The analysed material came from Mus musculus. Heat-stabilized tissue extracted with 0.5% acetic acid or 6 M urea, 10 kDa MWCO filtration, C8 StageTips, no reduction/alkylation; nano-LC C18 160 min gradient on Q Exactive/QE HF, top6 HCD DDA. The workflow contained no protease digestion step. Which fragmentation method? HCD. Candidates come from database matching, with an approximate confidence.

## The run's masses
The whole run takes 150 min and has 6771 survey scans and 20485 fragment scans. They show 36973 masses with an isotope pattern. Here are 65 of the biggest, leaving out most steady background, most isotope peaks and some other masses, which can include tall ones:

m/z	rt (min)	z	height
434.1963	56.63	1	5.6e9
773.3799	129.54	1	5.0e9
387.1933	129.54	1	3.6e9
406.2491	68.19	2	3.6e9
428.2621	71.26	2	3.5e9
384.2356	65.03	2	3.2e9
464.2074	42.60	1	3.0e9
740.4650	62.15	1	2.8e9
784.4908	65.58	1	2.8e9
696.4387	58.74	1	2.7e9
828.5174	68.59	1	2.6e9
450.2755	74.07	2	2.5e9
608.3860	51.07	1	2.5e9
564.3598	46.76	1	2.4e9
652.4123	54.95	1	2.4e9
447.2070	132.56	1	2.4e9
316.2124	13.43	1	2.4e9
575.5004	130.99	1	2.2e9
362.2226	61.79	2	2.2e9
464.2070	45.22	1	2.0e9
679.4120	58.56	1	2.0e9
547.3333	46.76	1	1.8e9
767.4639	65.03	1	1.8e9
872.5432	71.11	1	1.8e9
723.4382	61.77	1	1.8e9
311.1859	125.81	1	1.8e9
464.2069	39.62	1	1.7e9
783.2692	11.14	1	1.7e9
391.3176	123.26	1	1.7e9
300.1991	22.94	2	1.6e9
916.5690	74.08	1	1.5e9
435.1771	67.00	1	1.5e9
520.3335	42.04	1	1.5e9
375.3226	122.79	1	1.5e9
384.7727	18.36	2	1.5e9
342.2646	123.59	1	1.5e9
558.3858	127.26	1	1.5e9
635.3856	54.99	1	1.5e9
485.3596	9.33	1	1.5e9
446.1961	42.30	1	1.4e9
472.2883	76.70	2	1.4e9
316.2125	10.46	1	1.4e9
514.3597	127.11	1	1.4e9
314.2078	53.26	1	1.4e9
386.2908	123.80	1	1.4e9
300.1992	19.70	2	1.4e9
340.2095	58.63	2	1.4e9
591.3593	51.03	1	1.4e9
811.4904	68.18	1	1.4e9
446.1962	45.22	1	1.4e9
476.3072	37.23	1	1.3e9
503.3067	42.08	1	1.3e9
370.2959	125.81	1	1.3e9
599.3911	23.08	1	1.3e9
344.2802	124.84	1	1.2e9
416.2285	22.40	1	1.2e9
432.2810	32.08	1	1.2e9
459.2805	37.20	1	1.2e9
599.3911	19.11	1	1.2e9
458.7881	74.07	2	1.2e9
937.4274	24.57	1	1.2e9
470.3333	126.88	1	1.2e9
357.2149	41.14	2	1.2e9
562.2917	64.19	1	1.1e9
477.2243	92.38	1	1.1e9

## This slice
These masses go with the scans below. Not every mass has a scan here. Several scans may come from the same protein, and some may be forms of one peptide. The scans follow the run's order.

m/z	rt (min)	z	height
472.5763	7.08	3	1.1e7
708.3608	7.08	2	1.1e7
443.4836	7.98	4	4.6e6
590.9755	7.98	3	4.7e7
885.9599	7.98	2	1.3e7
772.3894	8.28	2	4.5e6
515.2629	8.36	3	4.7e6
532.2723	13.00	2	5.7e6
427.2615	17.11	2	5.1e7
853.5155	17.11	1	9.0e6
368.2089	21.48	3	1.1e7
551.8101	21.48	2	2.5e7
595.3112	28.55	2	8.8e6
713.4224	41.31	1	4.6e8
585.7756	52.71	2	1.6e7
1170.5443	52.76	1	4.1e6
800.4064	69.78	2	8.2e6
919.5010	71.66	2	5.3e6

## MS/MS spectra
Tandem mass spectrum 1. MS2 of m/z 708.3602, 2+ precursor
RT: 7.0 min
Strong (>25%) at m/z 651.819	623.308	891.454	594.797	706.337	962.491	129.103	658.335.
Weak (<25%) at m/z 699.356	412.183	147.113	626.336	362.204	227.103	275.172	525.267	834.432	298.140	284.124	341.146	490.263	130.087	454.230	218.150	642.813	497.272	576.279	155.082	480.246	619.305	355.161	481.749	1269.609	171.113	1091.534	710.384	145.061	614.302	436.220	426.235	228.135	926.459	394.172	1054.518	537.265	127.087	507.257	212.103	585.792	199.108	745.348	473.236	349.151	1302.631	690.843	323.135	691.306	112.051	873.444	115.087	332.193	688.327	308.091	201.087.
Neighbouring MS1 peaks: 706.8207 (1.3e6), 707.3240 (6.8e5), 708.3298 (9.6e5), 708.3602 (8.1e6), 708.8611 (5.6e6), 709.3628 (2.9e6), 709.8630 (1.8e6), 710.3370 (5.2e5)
What it could be: {"IGGPEAGKSEQSGAK": "99%"}
Fragment assignments:
m/z 147.11: y1
m/z 218.15: y2
m/z 275.17: y3
m/z 362.20: y4
m/z 490.26: y5
m/z 619.31: y6
m/z 706.34: y7
m/z 834.43: y8
m/z 891.45: y9
m/z 962.49: y10
m/z 481.75: y10²⁺
m/z 1091.53: y11
m/z 594.80: y12²⁺
m/z 623.31: y13²⁺
m/z 1302.63: y14
m/z 651.82: y14²⁺
m/z 171.11: b2
m/z 228.14: b3
m/z 454.23: b5
m/z 525.27: b6
m/z 710.38: b8
m/z 926.46: b10
m/z 1054.52: b11
m/z 1269.61: b14
m/z 129.10: y1-H2O
m/z 130.09: y1-NH3
m/z 473.24: y5-NH3
m/z 688.33: y7-H2O
m/z 873.44: y9-H2O
m/z 537.27: y11-H2O²⁺
m/z 585.79: y12-H2O²⁺
m/z 614.30: y13-H2O²⁺
m/z 642.81: y14-H2O²⁺
m/z 436.22: b5-H2O
m/z 507.26: b6-H2O
m/z 426.24: a5
m/z 497.27: a6
m/z 699.36: precursor-H2O²⁺
m/z 127.09: internal GP-CO
m/z 145.06: internal SG
m/z 155.08: internal GP
m/z 199.11: internal PE-CO
m/z 201.09: internal EA
m/z 212.10: internal GGP
m/z 227.10: internal PE
m/z 284.12: internal GPE
m/z 298.14: internal PEA
m/z 341.15: internal GGPE
m/z 355.16: internal GPEA

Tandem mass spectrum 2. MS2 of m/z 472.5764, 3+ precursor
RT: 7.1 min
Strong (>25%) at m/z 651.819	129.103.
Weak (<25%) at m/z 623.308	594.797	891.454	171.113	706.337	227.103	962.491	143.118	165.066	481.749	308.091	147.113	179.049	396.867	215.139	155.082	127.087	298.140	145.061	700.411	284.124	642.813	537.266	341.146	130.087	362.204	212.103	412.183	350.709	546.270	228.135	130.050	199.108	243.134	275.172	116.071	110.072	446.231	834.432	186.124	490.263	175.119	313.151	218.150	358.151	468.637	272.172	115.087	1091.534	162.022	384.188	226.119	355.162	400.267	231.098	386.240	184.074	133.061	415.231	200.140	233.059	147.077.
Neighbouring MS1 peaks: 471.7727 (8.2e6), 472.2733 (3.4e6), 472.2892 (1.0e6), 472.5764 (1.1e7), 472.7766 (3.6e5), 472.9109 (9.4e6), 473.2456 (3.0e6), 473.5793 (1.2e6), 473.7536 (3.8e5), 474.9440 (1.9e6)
The same neutral mass as scan 1, at another charge and at about the same time. The peaks in common include that scan's y8, y9, y10, y10²⁺, y11, y12²⁺, y13²⁺ and y14²⁺.
What it could be: {"IGGPEAGKSEQSGAK": "99%"}
Fragment assignments:
m/z 147.11: y1
m/z 218.15: y2
m/z 275.17: y3
m/z 362.20: y4
m/z 490.26: y5
m/z 706.34: y7
m/z 834.43: y8
m/z 891.45: y9
m/z 446.23: y9²⁺
m/z 962.49: y10
m/z 481.75: y10²⁺
m/z 1091.53: y11
m/z 546.27: y11²⁺
m/z 594.80: y12²⁺
m/z 396.87: y12³⁺
m/z 623.31: y13²⁺
m/z 651.82: y14²⁺
m/z 171.11: b2
m/z 228.14: b3
m/z 129.10: y1-H2O
m/z 130.09: y1-NH3
m/z 537.27: y11-H2O²⁺
m/z 642.81: y14-H2O²⁺
m/z 143.12: a2
m/z 200.14: a3
m/z 127.09: internal GP-CO
m/z 145.06: internal SG
m/z 155.08: internal GP
m/z 186.12: internal GK
m/z 199.11: internal PE-CO
m/z 212.10: internal GGP
m/z 227.10: internal PE
m/z 284.12: internal GPE
m/z 298.14: internal PEA
m/z 341.15: internal GGPE
m/z 355.16: internal GPEA

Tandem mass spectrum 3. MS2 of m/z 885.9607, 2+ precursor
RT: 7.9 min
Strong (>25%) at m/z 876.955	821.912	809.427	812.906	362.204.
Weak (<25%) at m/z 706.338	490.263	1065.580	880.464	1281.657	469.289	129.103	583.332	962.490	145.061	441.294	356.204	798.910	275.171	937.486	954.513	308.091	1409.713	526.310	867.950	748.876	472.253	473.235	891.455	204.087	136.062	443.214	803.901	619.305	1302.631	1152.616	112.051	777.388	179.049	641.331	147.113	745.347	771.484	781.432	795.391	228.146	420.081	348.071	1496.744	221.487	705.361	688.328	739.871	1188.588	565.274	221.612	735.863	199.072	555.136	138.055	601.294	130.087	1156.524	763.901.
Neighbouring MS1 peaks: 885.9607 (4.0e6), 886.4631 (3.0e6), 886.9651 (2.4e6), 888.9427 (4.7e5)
Relative to scan 2, the neutral mass is about 355.20 Da heavier. The peaks in common include that scan's y1, y3, y4, y5, y7, y9 and y10. Shifted by that mass: that scan's b2 to 526.31 (b5 here), b3 to 583.33 (b6 here).
What it could be: {"RAQIGGPEAGKSEQSGAK": "99%"}
Fragment assignments:
m/z 147.11: y1
m/z 275.17: y3
m/z 362.20: y4
m/z 490.26: y5
m/z 619.31: y6
m/z 706.34: y7
m/z 891.46: y9
m/z 962.49: y10
m/z 1188.59: y12
m/z 1302.63: y14
m/z 228.15: b2
m/z 356.20: b3
m/z 469.29: b4
m/z 526.31: b5
m/z 583.33: b6
m/z 809.43: b8
m/z 880.46: b9
m/z 937.49: b10
m/z 1065.58: b11
m/z 1152.62: b12
m/z 1281.66: b13
m/z 641.33: b13²⁺
m/z 1409.71: b14
m/z 705.36: b14²⁺
m/z 1496.74: b15
m/z 748.88: b15²⁺
m/z 777.39: b16²⁺
m/z 812.91: b17²⁺
m/z 129.10: y1-H2O
m/z 130.09: y1-NH3
m/z 472.25: y5-H2O
m/z 473.24: y5-NH3
m/z 601.29: y6-H2O
m/z 688.33: y7-H2O
m/z 798.91: y17-H2O²⁺
m/z 739.87: b15-H2O²⁺
m/z 803.90: b17-H2O²⁺
m/z 441.29: a4
m/z 781.43: a8
m/z 876.96: precursor-H2O²⁺
m/z 145.06: internal SG

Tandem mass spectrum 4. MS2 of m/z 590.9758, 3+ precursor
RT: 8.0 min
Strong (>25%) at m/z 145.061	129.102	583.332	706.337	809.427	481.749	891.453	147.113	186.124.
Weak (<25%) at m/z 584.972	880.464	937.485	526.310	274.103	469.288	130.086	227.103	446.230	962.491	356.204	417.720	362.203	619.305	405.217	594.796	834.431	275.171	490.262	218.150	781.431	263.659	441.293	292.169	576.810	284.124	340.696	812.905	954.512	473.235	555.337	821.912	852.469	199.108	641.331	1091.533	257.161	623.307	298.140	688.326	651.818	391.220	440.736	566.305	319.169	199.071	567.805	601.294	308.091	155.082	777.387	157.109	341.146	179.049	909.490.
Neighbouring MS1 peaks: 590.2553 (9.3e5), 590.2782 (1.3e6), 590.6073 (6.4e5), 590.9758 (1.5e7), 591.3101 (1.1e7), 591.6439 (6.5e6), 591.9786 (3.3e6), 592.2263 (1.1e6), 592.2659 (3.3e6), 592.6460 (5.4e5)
Same neutral mass as scan 3, at another charge and at about the same time. Recurring here: scan 3's y1, y3, y4, y5, y6, y7, y9 and y10.
What it could be: {"RAQIGGPEAGKSEQSGAK": "99%"}
Fragment assignments:
m/z 147.11: y1
m/z 218.15: y2
m/z 275.17: y3
m/z 362.20: y4
m/z 490.26: y5
m/z 619.31: y6
m/z 706.34: y7
m/z 834.43: y8
m/z 417.72: y8²⁺
m/z 891.45: y9
m/z 446.23: y9²⁺
m/z 962.49: y10
m/z 481.75: y10²⁺
m/z 1091.53: y11
m/z 594.80: y12²⁺
m/z 623.31: y13²⁺
m/z 651.82: y14²⁺
m/z 356.20: b3
m/z 469.29: b4
m/z 526.31: b5
m/z 263.66: b5²⁺
m/z 583.33: b6
m/z 292.17: b6²⁺
m/z 340.70: b7²⁺
m/z 809.43: b8
m/z 405.22: b8²⁺
m/z 880.46: b9
m/z 440.74: b9²⁺
m/z 937.49: b10
m/z 576.81: b12²⁺
m/z 641.33: b13²⁺
m/z 777.39: b16²⁺
m/z 812.91: b17²⁺
m/z 129.10: y1-H2O
m/z 130.09: y1-NH3
m/z 257.16: y3-H2O
m/z 473.24: y5-NH3
m/z 601.29: y6-H2O
m/z 688.33: y7-H2O
m/z 566.31: b6-NH3
m/z 567.81: b12-H2O²⁺
m/z 441.29: a4
m/z 555.34: a6
m/z 781.43: a8
m/z 852.47: a9
m/z 909.49: a10
m/z 584.97: precursor-H2O³⁺
m/z 145.06: internal SG
m/z 155.08: internal GP
m/z 186.12: internal GK
m/z 199.11: internal PE-CO
m/z 227.10: internal PE
m/z 284.12: internal GPE
m/z 298.14: internal PEA
m/z 341.15: internal GGPE

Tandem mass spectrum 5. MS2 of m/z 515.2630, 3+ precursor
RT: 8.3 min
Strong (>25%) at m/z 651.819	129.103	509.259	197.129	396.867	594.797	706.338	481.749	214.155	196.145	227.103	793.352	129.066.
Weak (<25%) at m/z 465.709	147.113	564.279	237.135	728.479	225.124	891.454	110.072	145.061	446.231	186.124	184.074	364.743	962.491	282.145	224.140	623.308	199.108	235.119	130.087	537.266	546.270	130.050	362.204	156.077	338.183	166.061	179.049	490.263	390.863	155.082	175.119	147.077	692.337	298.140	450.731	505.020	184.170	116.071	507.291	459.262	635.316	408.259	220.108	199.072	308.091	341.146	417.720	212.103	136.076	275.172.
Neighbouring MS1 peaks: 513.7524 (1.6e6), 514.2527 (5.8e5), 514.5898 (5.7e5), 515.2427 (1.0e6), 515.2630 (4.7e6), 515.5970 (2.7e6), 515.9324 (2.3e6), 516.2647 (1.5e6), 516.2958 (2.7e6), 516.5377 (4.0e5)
Against scan 2, this peptide measures about 128.06 Da heavier. The peaks in common include scan 2's y9, y9²⁺, y10, y10²⁺, y11²⁺, y12²⁺, y13²⁺ and y14²⁺.
What it could be: {"QIGGPEAGKSEQSGAK": "99%"}
Fragment assignments:
m/z 147.11: y1
m/z 275.17: y3
m/z 362.20: y4
m/z 490.26: y5
m/z 706.34: y7
m/z 417.72: y8²⁺
m/z 891.45: y9
m/z 446.23: y9²⁺
m/z 962.49: y10
m/z 481.75: y10²⁺
m/z 546.27: y11²⁺
m/z 594.80: y12²⁺
m/z 623.31: y13²⁺
m/z 651.82: y14²⁺
m/z 129.10: y1-H2O
m/z 130.09: y1-NH3
m/z 537.27: y11-H2O²⁺
m/z 224.14: b2-H2O
m/z 225.12: b2-NH3
m/z 282.15: b3-NH3
m/z 338.18: b4-H2O
m/z 564.28: b6-H2O
m/z 692.34: b8-H2O
m/z 214.16: a2
m/z 509.26: precursor-H2O³⁺
m/z 129.07: internal AG
m/z 145.06: internal SG
m/z 155.08: internal GP
m/z 186.12: internal GK
m/z 199.11: internal PE-CO
m/z 212.10: internal GGP
m/z 227.10: internal PE
m/z 298.14: internal PEA
m/z 341.15: internal GGPE

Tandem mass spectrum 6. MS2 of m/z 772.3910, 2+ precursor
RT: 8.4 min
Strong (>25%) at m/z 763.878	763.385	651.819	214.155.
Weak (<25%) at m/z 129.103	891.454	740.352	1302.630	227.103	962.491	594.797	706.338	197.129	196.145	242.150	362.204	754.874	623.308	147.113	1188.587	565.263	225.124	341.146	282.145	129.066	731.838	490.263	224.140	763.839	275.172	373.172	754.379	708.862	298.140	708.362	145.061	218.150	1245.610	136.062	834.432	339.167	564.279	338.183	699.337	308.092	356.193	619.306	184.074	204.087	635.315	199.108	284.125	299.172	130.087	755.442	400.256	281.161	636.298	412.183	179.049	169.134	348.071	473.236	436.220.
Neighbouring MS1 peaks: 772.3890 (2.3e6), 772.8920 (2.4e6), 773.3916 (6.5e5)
The same neutral mass as scan 5, at another charge and at about the same time. Shared peaks include that scan's y4, y5, y7, y9, y10, y12²⁺, y13²⁺ and y14²⁺.
What it could be: {"QIGGPEAGKSEQSGAK": "99%"}
Fragment assignments:
m/z 147.11: y1
m/z 218.15: y2
m/z 275.17: y3
m/z 362.20: y4
m/z 490.26: y5
m/z 619.31: y6
m/z 706.34: y7
m/z 834.43: y8
m/z 891.45: y9
m/z 962.49: y10
m/z 1188.59: y12
m/z 594.80: y12²⁺
m/z 1245.61: y13
m/z 623.31: y13²⁺
m/z 1302.63: y14
m/z 651.82: y14²⁺
m/z 708.36: y15²⁺
m/z 242.15: b2
m/z 299.17: b3
m/z 356.19: b4
m/z 699.34: b15²⁺
m/z 129.10: y1-H2O
m/z 130.09: y1-NH3
m/z 473.24: y5-NH3
m/z 224.14: b2-H2O
m/z 225.12: b2-NH3
m/z 281.16: b3-H2O
m/z 282.15: b3-NH3
m/z 338.18: b4-H2O
m/z 339.17: b4-NH3
m/z 436.22: b5-NH3
m/z 564.28: b6-H2O
m/z 565.26: b6-NH3
m/z 636.30: b7-NH3
m/z 214.16: a2
m/z 763.39: precursor-H2O²⁺
m/z 763.88: precursor-NH3²⁺
m/z 129.07: internal AG
m/z 145.06: internal SG
m/z 199.11: internal PE-CO
m/z 227.10: internal PE
m/z 284.13: internal GPE
m/z 298.14: internal PEA
m/z 341.15: internal GGPE
m/z 708.86: y15²⁺ iso1

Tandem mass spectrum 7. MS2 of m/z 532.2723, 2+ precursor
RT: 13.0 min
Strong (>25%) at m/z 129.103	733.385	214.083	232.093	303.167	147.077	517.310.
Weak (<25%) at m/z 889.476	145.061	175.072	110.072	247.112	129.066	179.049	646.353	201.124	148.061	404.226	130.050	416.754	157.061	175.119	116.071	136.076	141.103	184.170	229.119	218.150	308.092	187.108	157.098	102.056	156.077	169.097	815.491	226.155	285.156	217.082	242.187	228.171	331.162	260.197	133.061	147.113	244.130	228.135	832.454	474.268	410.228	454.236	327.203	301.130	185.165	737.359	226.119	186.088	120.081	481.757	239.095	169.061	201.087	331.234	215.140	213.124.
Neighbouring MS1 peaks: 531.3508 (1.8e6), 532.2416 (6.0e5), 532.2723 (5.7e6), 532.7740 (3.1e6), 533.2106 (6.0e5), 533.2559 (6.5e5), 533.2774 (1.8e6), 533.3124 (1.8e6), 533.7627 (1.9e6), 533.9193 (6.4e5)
What it could be: {"SSGVSEIRQT": "99%"}
Fragment assignments:
m/z 404.23: y3
m/z 517.31: y4
m/z 646.35: y5
m/z 733.39: y6
m/z 832.45: y7
m/z 889.48: y8
m/z 175.07: b2
m/z 232.09: b3
m/z 331.16: b4
m/z 102.06: y1-H2O
m/z 157.06: b2-H2O
m/z 214.08: b3-H2O
m/z 147.08: a2
m/z 303.17: a4
m/z 226.12: internal SGV-H2O
m/z 244.13: internal SGV

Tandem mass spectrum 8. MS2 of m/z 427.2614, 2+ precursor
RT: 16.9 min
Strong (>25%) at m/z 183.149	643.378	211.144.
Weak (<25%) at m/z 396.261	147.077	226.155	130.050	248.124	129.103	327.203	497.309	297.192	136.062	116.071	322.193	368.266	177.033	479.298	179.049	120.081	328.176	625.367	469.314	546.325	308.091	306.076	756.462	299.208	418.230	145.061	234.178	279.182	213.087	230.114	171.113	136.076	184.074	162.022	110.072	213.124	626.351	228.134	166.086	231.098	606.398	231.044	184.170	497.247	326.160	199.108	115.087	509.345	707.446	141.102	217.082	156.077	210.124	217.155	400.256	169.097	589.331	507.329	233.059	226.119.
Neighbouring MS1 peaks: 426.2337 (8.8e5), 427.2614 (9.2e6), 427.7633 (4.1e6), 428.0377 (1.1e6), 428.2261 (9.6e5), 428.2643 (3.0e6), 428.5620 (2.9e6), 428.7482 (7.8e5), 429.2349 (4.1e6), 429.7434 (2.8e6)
What it could be: {"PLPKAVTQ": "99%"}
Fragment assignments:
m/z 147.08: y1
m/z 248.12: y2
m/z 418.23: y4
m/z 546.33: y5
m/z 643.38: y6
m/z 322.19: y6²⁺
m/z 756.46: y7
m/z 211.14: b2
m/z 507.33: b5
m/z 606.40: b6
m/z 707.45: b7
m/z 130.05: y1-NH3
m/z 230.11: y2-H2O
m/z 231.10: y2-NH3
m/z 625.37: y6-H2O
m/z 626.35: y6-NH3
m/z 183.15: a2
m/z 171.11: internal AV
m/z 226.16: internal PK
m/z 297.19: internal PKA
m/z 299.21: internal KAV
m/z 396.26: internal PKAV
m/z 400.26: internal KAVT
m/z 497.31: internal PKAVT

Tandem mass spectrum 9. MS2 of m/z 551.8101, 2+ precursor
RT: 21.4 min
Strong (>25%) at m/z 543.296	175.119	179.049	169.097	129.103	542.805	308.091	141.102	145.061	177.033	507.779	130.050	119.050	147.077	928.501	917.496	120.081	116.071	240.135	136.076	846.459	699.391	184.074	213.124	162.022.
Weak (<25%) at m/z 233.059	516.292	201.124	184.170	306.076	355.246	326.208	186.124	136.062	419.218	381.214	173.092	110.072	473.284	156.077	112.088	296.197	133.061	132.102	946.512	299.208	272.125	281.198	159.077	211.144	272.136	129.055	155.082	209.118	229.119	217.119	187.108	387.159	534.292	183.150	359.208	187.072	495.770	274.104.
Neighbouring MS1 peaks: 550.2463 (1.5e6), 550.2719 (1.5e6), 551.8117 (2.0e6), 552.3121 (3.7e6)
What it could be: {"APAFSRALNR": "99%"}
Fragment assignments:
m/z 175.12: y1
m/z 473.28: y4
m/z 516.29: y9²⁺
m/z 169.10: b2
m/z 240.14: b3
m/z 928.50: b9
m/z 272.14: y2-NH3
m/z 699.39: y6-NH3
m/z 846.46: y7-NH3
m/z 917.50: y8-NH3
m/z 507.78: y9-NH3²⁺
m/z 141.10: a2
m/z 542.81: precursor-H2O²⁺
m/z 543.30: precursor-NH3²⁺
m/z 112.09: immonium R-NH3
m/z 120.08: immonium F

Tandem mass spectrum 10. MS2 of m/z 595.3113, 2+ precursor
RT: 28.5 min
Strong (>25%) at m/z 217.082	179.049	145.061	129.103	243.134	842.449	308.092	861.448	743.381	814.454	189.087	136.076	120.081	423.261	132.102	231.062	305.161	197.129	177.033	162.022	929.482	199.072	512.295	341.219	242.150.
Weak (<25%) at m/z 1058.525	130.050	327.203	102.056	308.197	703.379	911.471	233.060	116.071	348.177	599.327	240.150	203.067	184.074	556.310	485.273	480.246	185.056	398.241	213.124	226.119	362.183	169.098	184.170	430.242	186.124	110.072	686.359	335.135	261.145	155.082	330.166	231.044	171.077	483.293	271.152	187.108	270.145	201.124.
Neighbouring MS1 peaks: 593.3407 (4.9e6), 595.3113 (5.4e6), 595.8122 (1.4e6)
What it could be: {"NRQLSSGVSEI": "99%"}
Fragment assignments:
m/z 132.10: y1
m/z 261.15: y2
m/z 348.18: y3
m/z 271.15: b2
m/z 512.30: b4
m/z 599.33: b5
m/z 686.36: b6
m/z 743.38: b7
m/z 842.45: b8
m/z 929.48: b9
m/z 1058.53: b10
m/z 243.13: y2-H2O
m/z 330.17: y3-H2O
m/z 911.47: b9-H2O
m/z 814.45: a8
m/z 102.06: immonium E

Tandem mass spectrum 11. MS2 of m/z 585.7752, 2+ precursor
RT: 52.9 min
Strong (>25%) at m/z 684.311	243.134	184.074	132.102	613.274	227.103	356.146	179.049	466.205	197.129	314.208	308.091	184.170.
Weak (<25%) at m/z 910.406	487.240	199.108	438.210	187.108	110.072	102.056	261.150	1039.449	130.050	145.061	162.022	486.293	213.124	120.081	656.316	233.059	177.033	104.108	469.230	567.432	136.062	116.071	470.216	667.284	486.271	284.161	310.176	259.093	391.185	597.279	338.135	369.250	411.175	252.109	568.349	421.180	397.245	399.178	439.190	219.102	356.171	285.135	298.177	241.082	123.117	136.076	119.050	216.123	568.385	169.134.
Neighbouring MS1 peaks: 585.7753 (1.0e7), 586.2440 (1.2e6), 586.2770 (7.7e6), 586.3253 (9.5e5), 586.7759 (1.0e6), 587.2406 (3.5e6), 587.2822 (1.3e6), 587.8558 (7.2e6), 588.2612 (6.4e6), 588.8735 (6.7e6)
What it could be: {"DVNHFAPEEL": "99%"}
Fragment assignments:
m/z 132.10: y1
m/z 487.24: y4
m/z 466.21: b4
m/z 613.27: b5
m/z 684.31: b6
m/z 391.19: b7²⁺
m/z 910.41: b8
m/z 1039.45: b9
m/z 243.13: y2-H2O
m/z 469.23: y4-H2O
m/z 470.22: y8-NH3²⁺
m/z 667.28: b6-NH3
m/z 187.11: a2
m/z 438.21: a4
m/z 656.32: a6
m/z 199.11: internal PE-CO
m/z 227.10: internal PE
m/z 241.08: internal EE-H2O
m/z 252.11: internal NH
m/z 259.09: internal EE
m/z 285.14: internal HF
m/z 338.14: internal PEE-H2O
m/z 356.15: internal PEE
m/z 356.17: internal HFA
m/z 399.18: internal NHF
m/z 102.06: immonium E
m/z 110.07: immonium H
m/z 120.08: immonium F

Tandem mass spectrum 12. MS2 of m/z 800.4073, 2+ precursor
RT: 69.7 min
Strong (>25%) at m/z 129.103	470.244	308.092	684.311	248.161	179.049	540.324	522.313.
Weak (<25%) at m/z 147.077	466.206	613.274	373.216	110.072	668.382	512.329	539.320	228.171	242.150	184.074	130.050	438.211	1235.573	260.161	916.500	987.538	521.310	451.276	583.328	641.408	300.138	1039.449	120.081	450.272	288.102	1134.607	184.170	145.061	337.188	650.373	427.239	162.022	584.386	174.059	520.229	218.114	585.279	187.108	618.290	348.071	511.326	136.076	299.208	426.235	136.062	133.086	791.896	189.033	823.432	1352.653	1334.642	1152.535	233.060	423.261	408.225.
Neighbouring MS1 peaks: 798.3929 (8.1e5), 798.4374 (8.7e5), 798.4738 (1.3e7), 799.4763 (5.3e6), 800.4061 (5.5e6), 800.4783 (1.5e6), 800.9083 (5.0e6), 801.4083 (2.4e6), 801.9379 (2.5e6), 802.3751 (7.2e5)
Against scan 11, this peptide measures about 429.26 Da heavier. The peaks in common include scan 11's b4, b5, b6 and b9. Moved by the same mass: that scan's y4 to 916.50 (y8 here).
What it could be: {"DVNHFAPEELTVKT": "90%"}
Fragment assignments:
m/z 248.16: y2
m/z 916.50: y8
m/z 987.54: y9
m/z 1134.61: y10
m/z 466.21: b4
m/z 613.27: b5
m/z 684.31: b6
m/z 1039.45: b9
m/z 520.23: b9²⁺
m/z 1152.54: b10
m/z 1352.65: b12
m/z 1235.57: b11-H2O
m/z 618.29: b11-H2O²⁺
m/z 1334.64: b12-H2O
m/z 187.11: a2
m/z 438.21: a4
m/z 585.28: a5
m/z 791.90: precursor-NH3²⁺
m/z 110.07: immonium H
m/z 120.08: immonium F

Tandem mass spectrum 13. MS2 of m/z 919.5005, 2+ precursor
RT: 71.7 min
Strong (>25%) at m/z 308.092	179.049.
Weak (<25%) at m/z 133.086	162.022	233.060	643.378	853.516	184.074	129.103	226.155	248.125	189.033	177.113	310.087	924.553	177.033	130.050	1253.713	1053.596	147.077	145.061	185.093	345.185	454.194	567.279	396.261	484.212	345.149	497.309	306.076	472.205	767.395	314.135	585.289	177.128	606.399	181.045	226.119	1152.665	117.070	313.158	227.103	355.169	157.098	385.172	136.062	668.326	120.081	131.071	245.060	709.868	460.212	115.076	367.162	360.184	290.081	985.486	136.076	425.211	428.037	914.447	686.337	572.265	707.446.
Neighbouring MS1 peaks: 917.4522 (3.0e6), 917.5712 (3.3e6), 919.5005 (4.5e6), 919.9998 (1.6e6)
Relative to scan 8, this peptide measures about 984.48 Da heavier. Recurring here: that scan's y1, y2 and y6.
What it could be: {"SPEGTLTVEAPLPKAVTQ": "99%"}
Fragment assignments:
m/z 147.08: y1
m/z 248.13: y2
m/z 643.38: y6
m/z 853.52: y8
m/z 924.55: y9
m/z 1053.60: y10
m/z 1152.67: y11
m/z 1253.71: y12
m/z 185.09: b2
m/z 314.14: b3
m/z 472.21: b5
m/z 585.29: b6
m/z 686.34: b7
m/z 914.45: b9
m/z 985.49: b10
m/z 130.05: y1-NH3
m/z 454.19: b5-H2O
m/z 567.28: b6-H2O
m/z 668.33: b7-H2O
m/z 767.40: b8-H2O
m/z 157.10: a2

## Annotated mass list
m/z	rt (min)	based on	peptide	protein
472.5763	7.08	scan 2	IGGPEAGKSEQSGAK	Hspb1
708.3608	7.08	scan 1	IGGPEAGKSEQSGAK	Hspb1
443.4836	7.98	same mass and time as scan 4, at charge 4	RAQIGGPEAGKSEQSGAK	Hspb1
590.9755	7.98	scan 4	RAQIGGPEAGKSEQSGAK	Hspb1
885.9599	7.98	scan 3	RAQIGGPEAGKSEQSGAK	Hspb1
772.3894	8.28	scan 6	QIGGPEAGKSEQSGAK	Hspb1
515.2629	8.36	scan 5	QIGGPEAGKSEQSGAK	Hspb1
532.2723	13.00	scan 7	SSGVSEIRQT	Hspb1
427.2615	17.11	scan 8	PLPKAVTQ	Hspb1
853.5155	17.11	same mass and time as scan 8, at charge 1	PLPKAVTQ	Hspb1
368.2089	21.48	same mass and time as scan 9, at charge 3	APAFSRALNR	Hspb1
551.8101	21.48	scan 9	APAFSRALNR	Hspb1
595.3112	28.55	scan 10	NRQLSSGVSEI	Hspb1
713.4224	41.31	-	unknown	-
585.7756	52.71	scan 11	DVNHFAPEEL	Hspb1
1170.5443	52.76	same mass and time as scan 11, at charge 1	DVNHFAPEEL	Hspb1
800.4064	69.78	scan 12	DVNHFAPEELTVKT	Hspb1
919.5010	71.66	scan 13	SPEGTLTVEAPLPKAVTQ	Hspb1

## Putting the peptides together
- Scans 1, 2, 3, 4, 5, 6, 7, 8, 9, 10, 11, 12 and 13: 10 peptides of Heat shock protein beta-1 (Hspb1, P14602). These scans cover residues 74-95, 104-117, 162-179 and 192-209 of its 209 residues.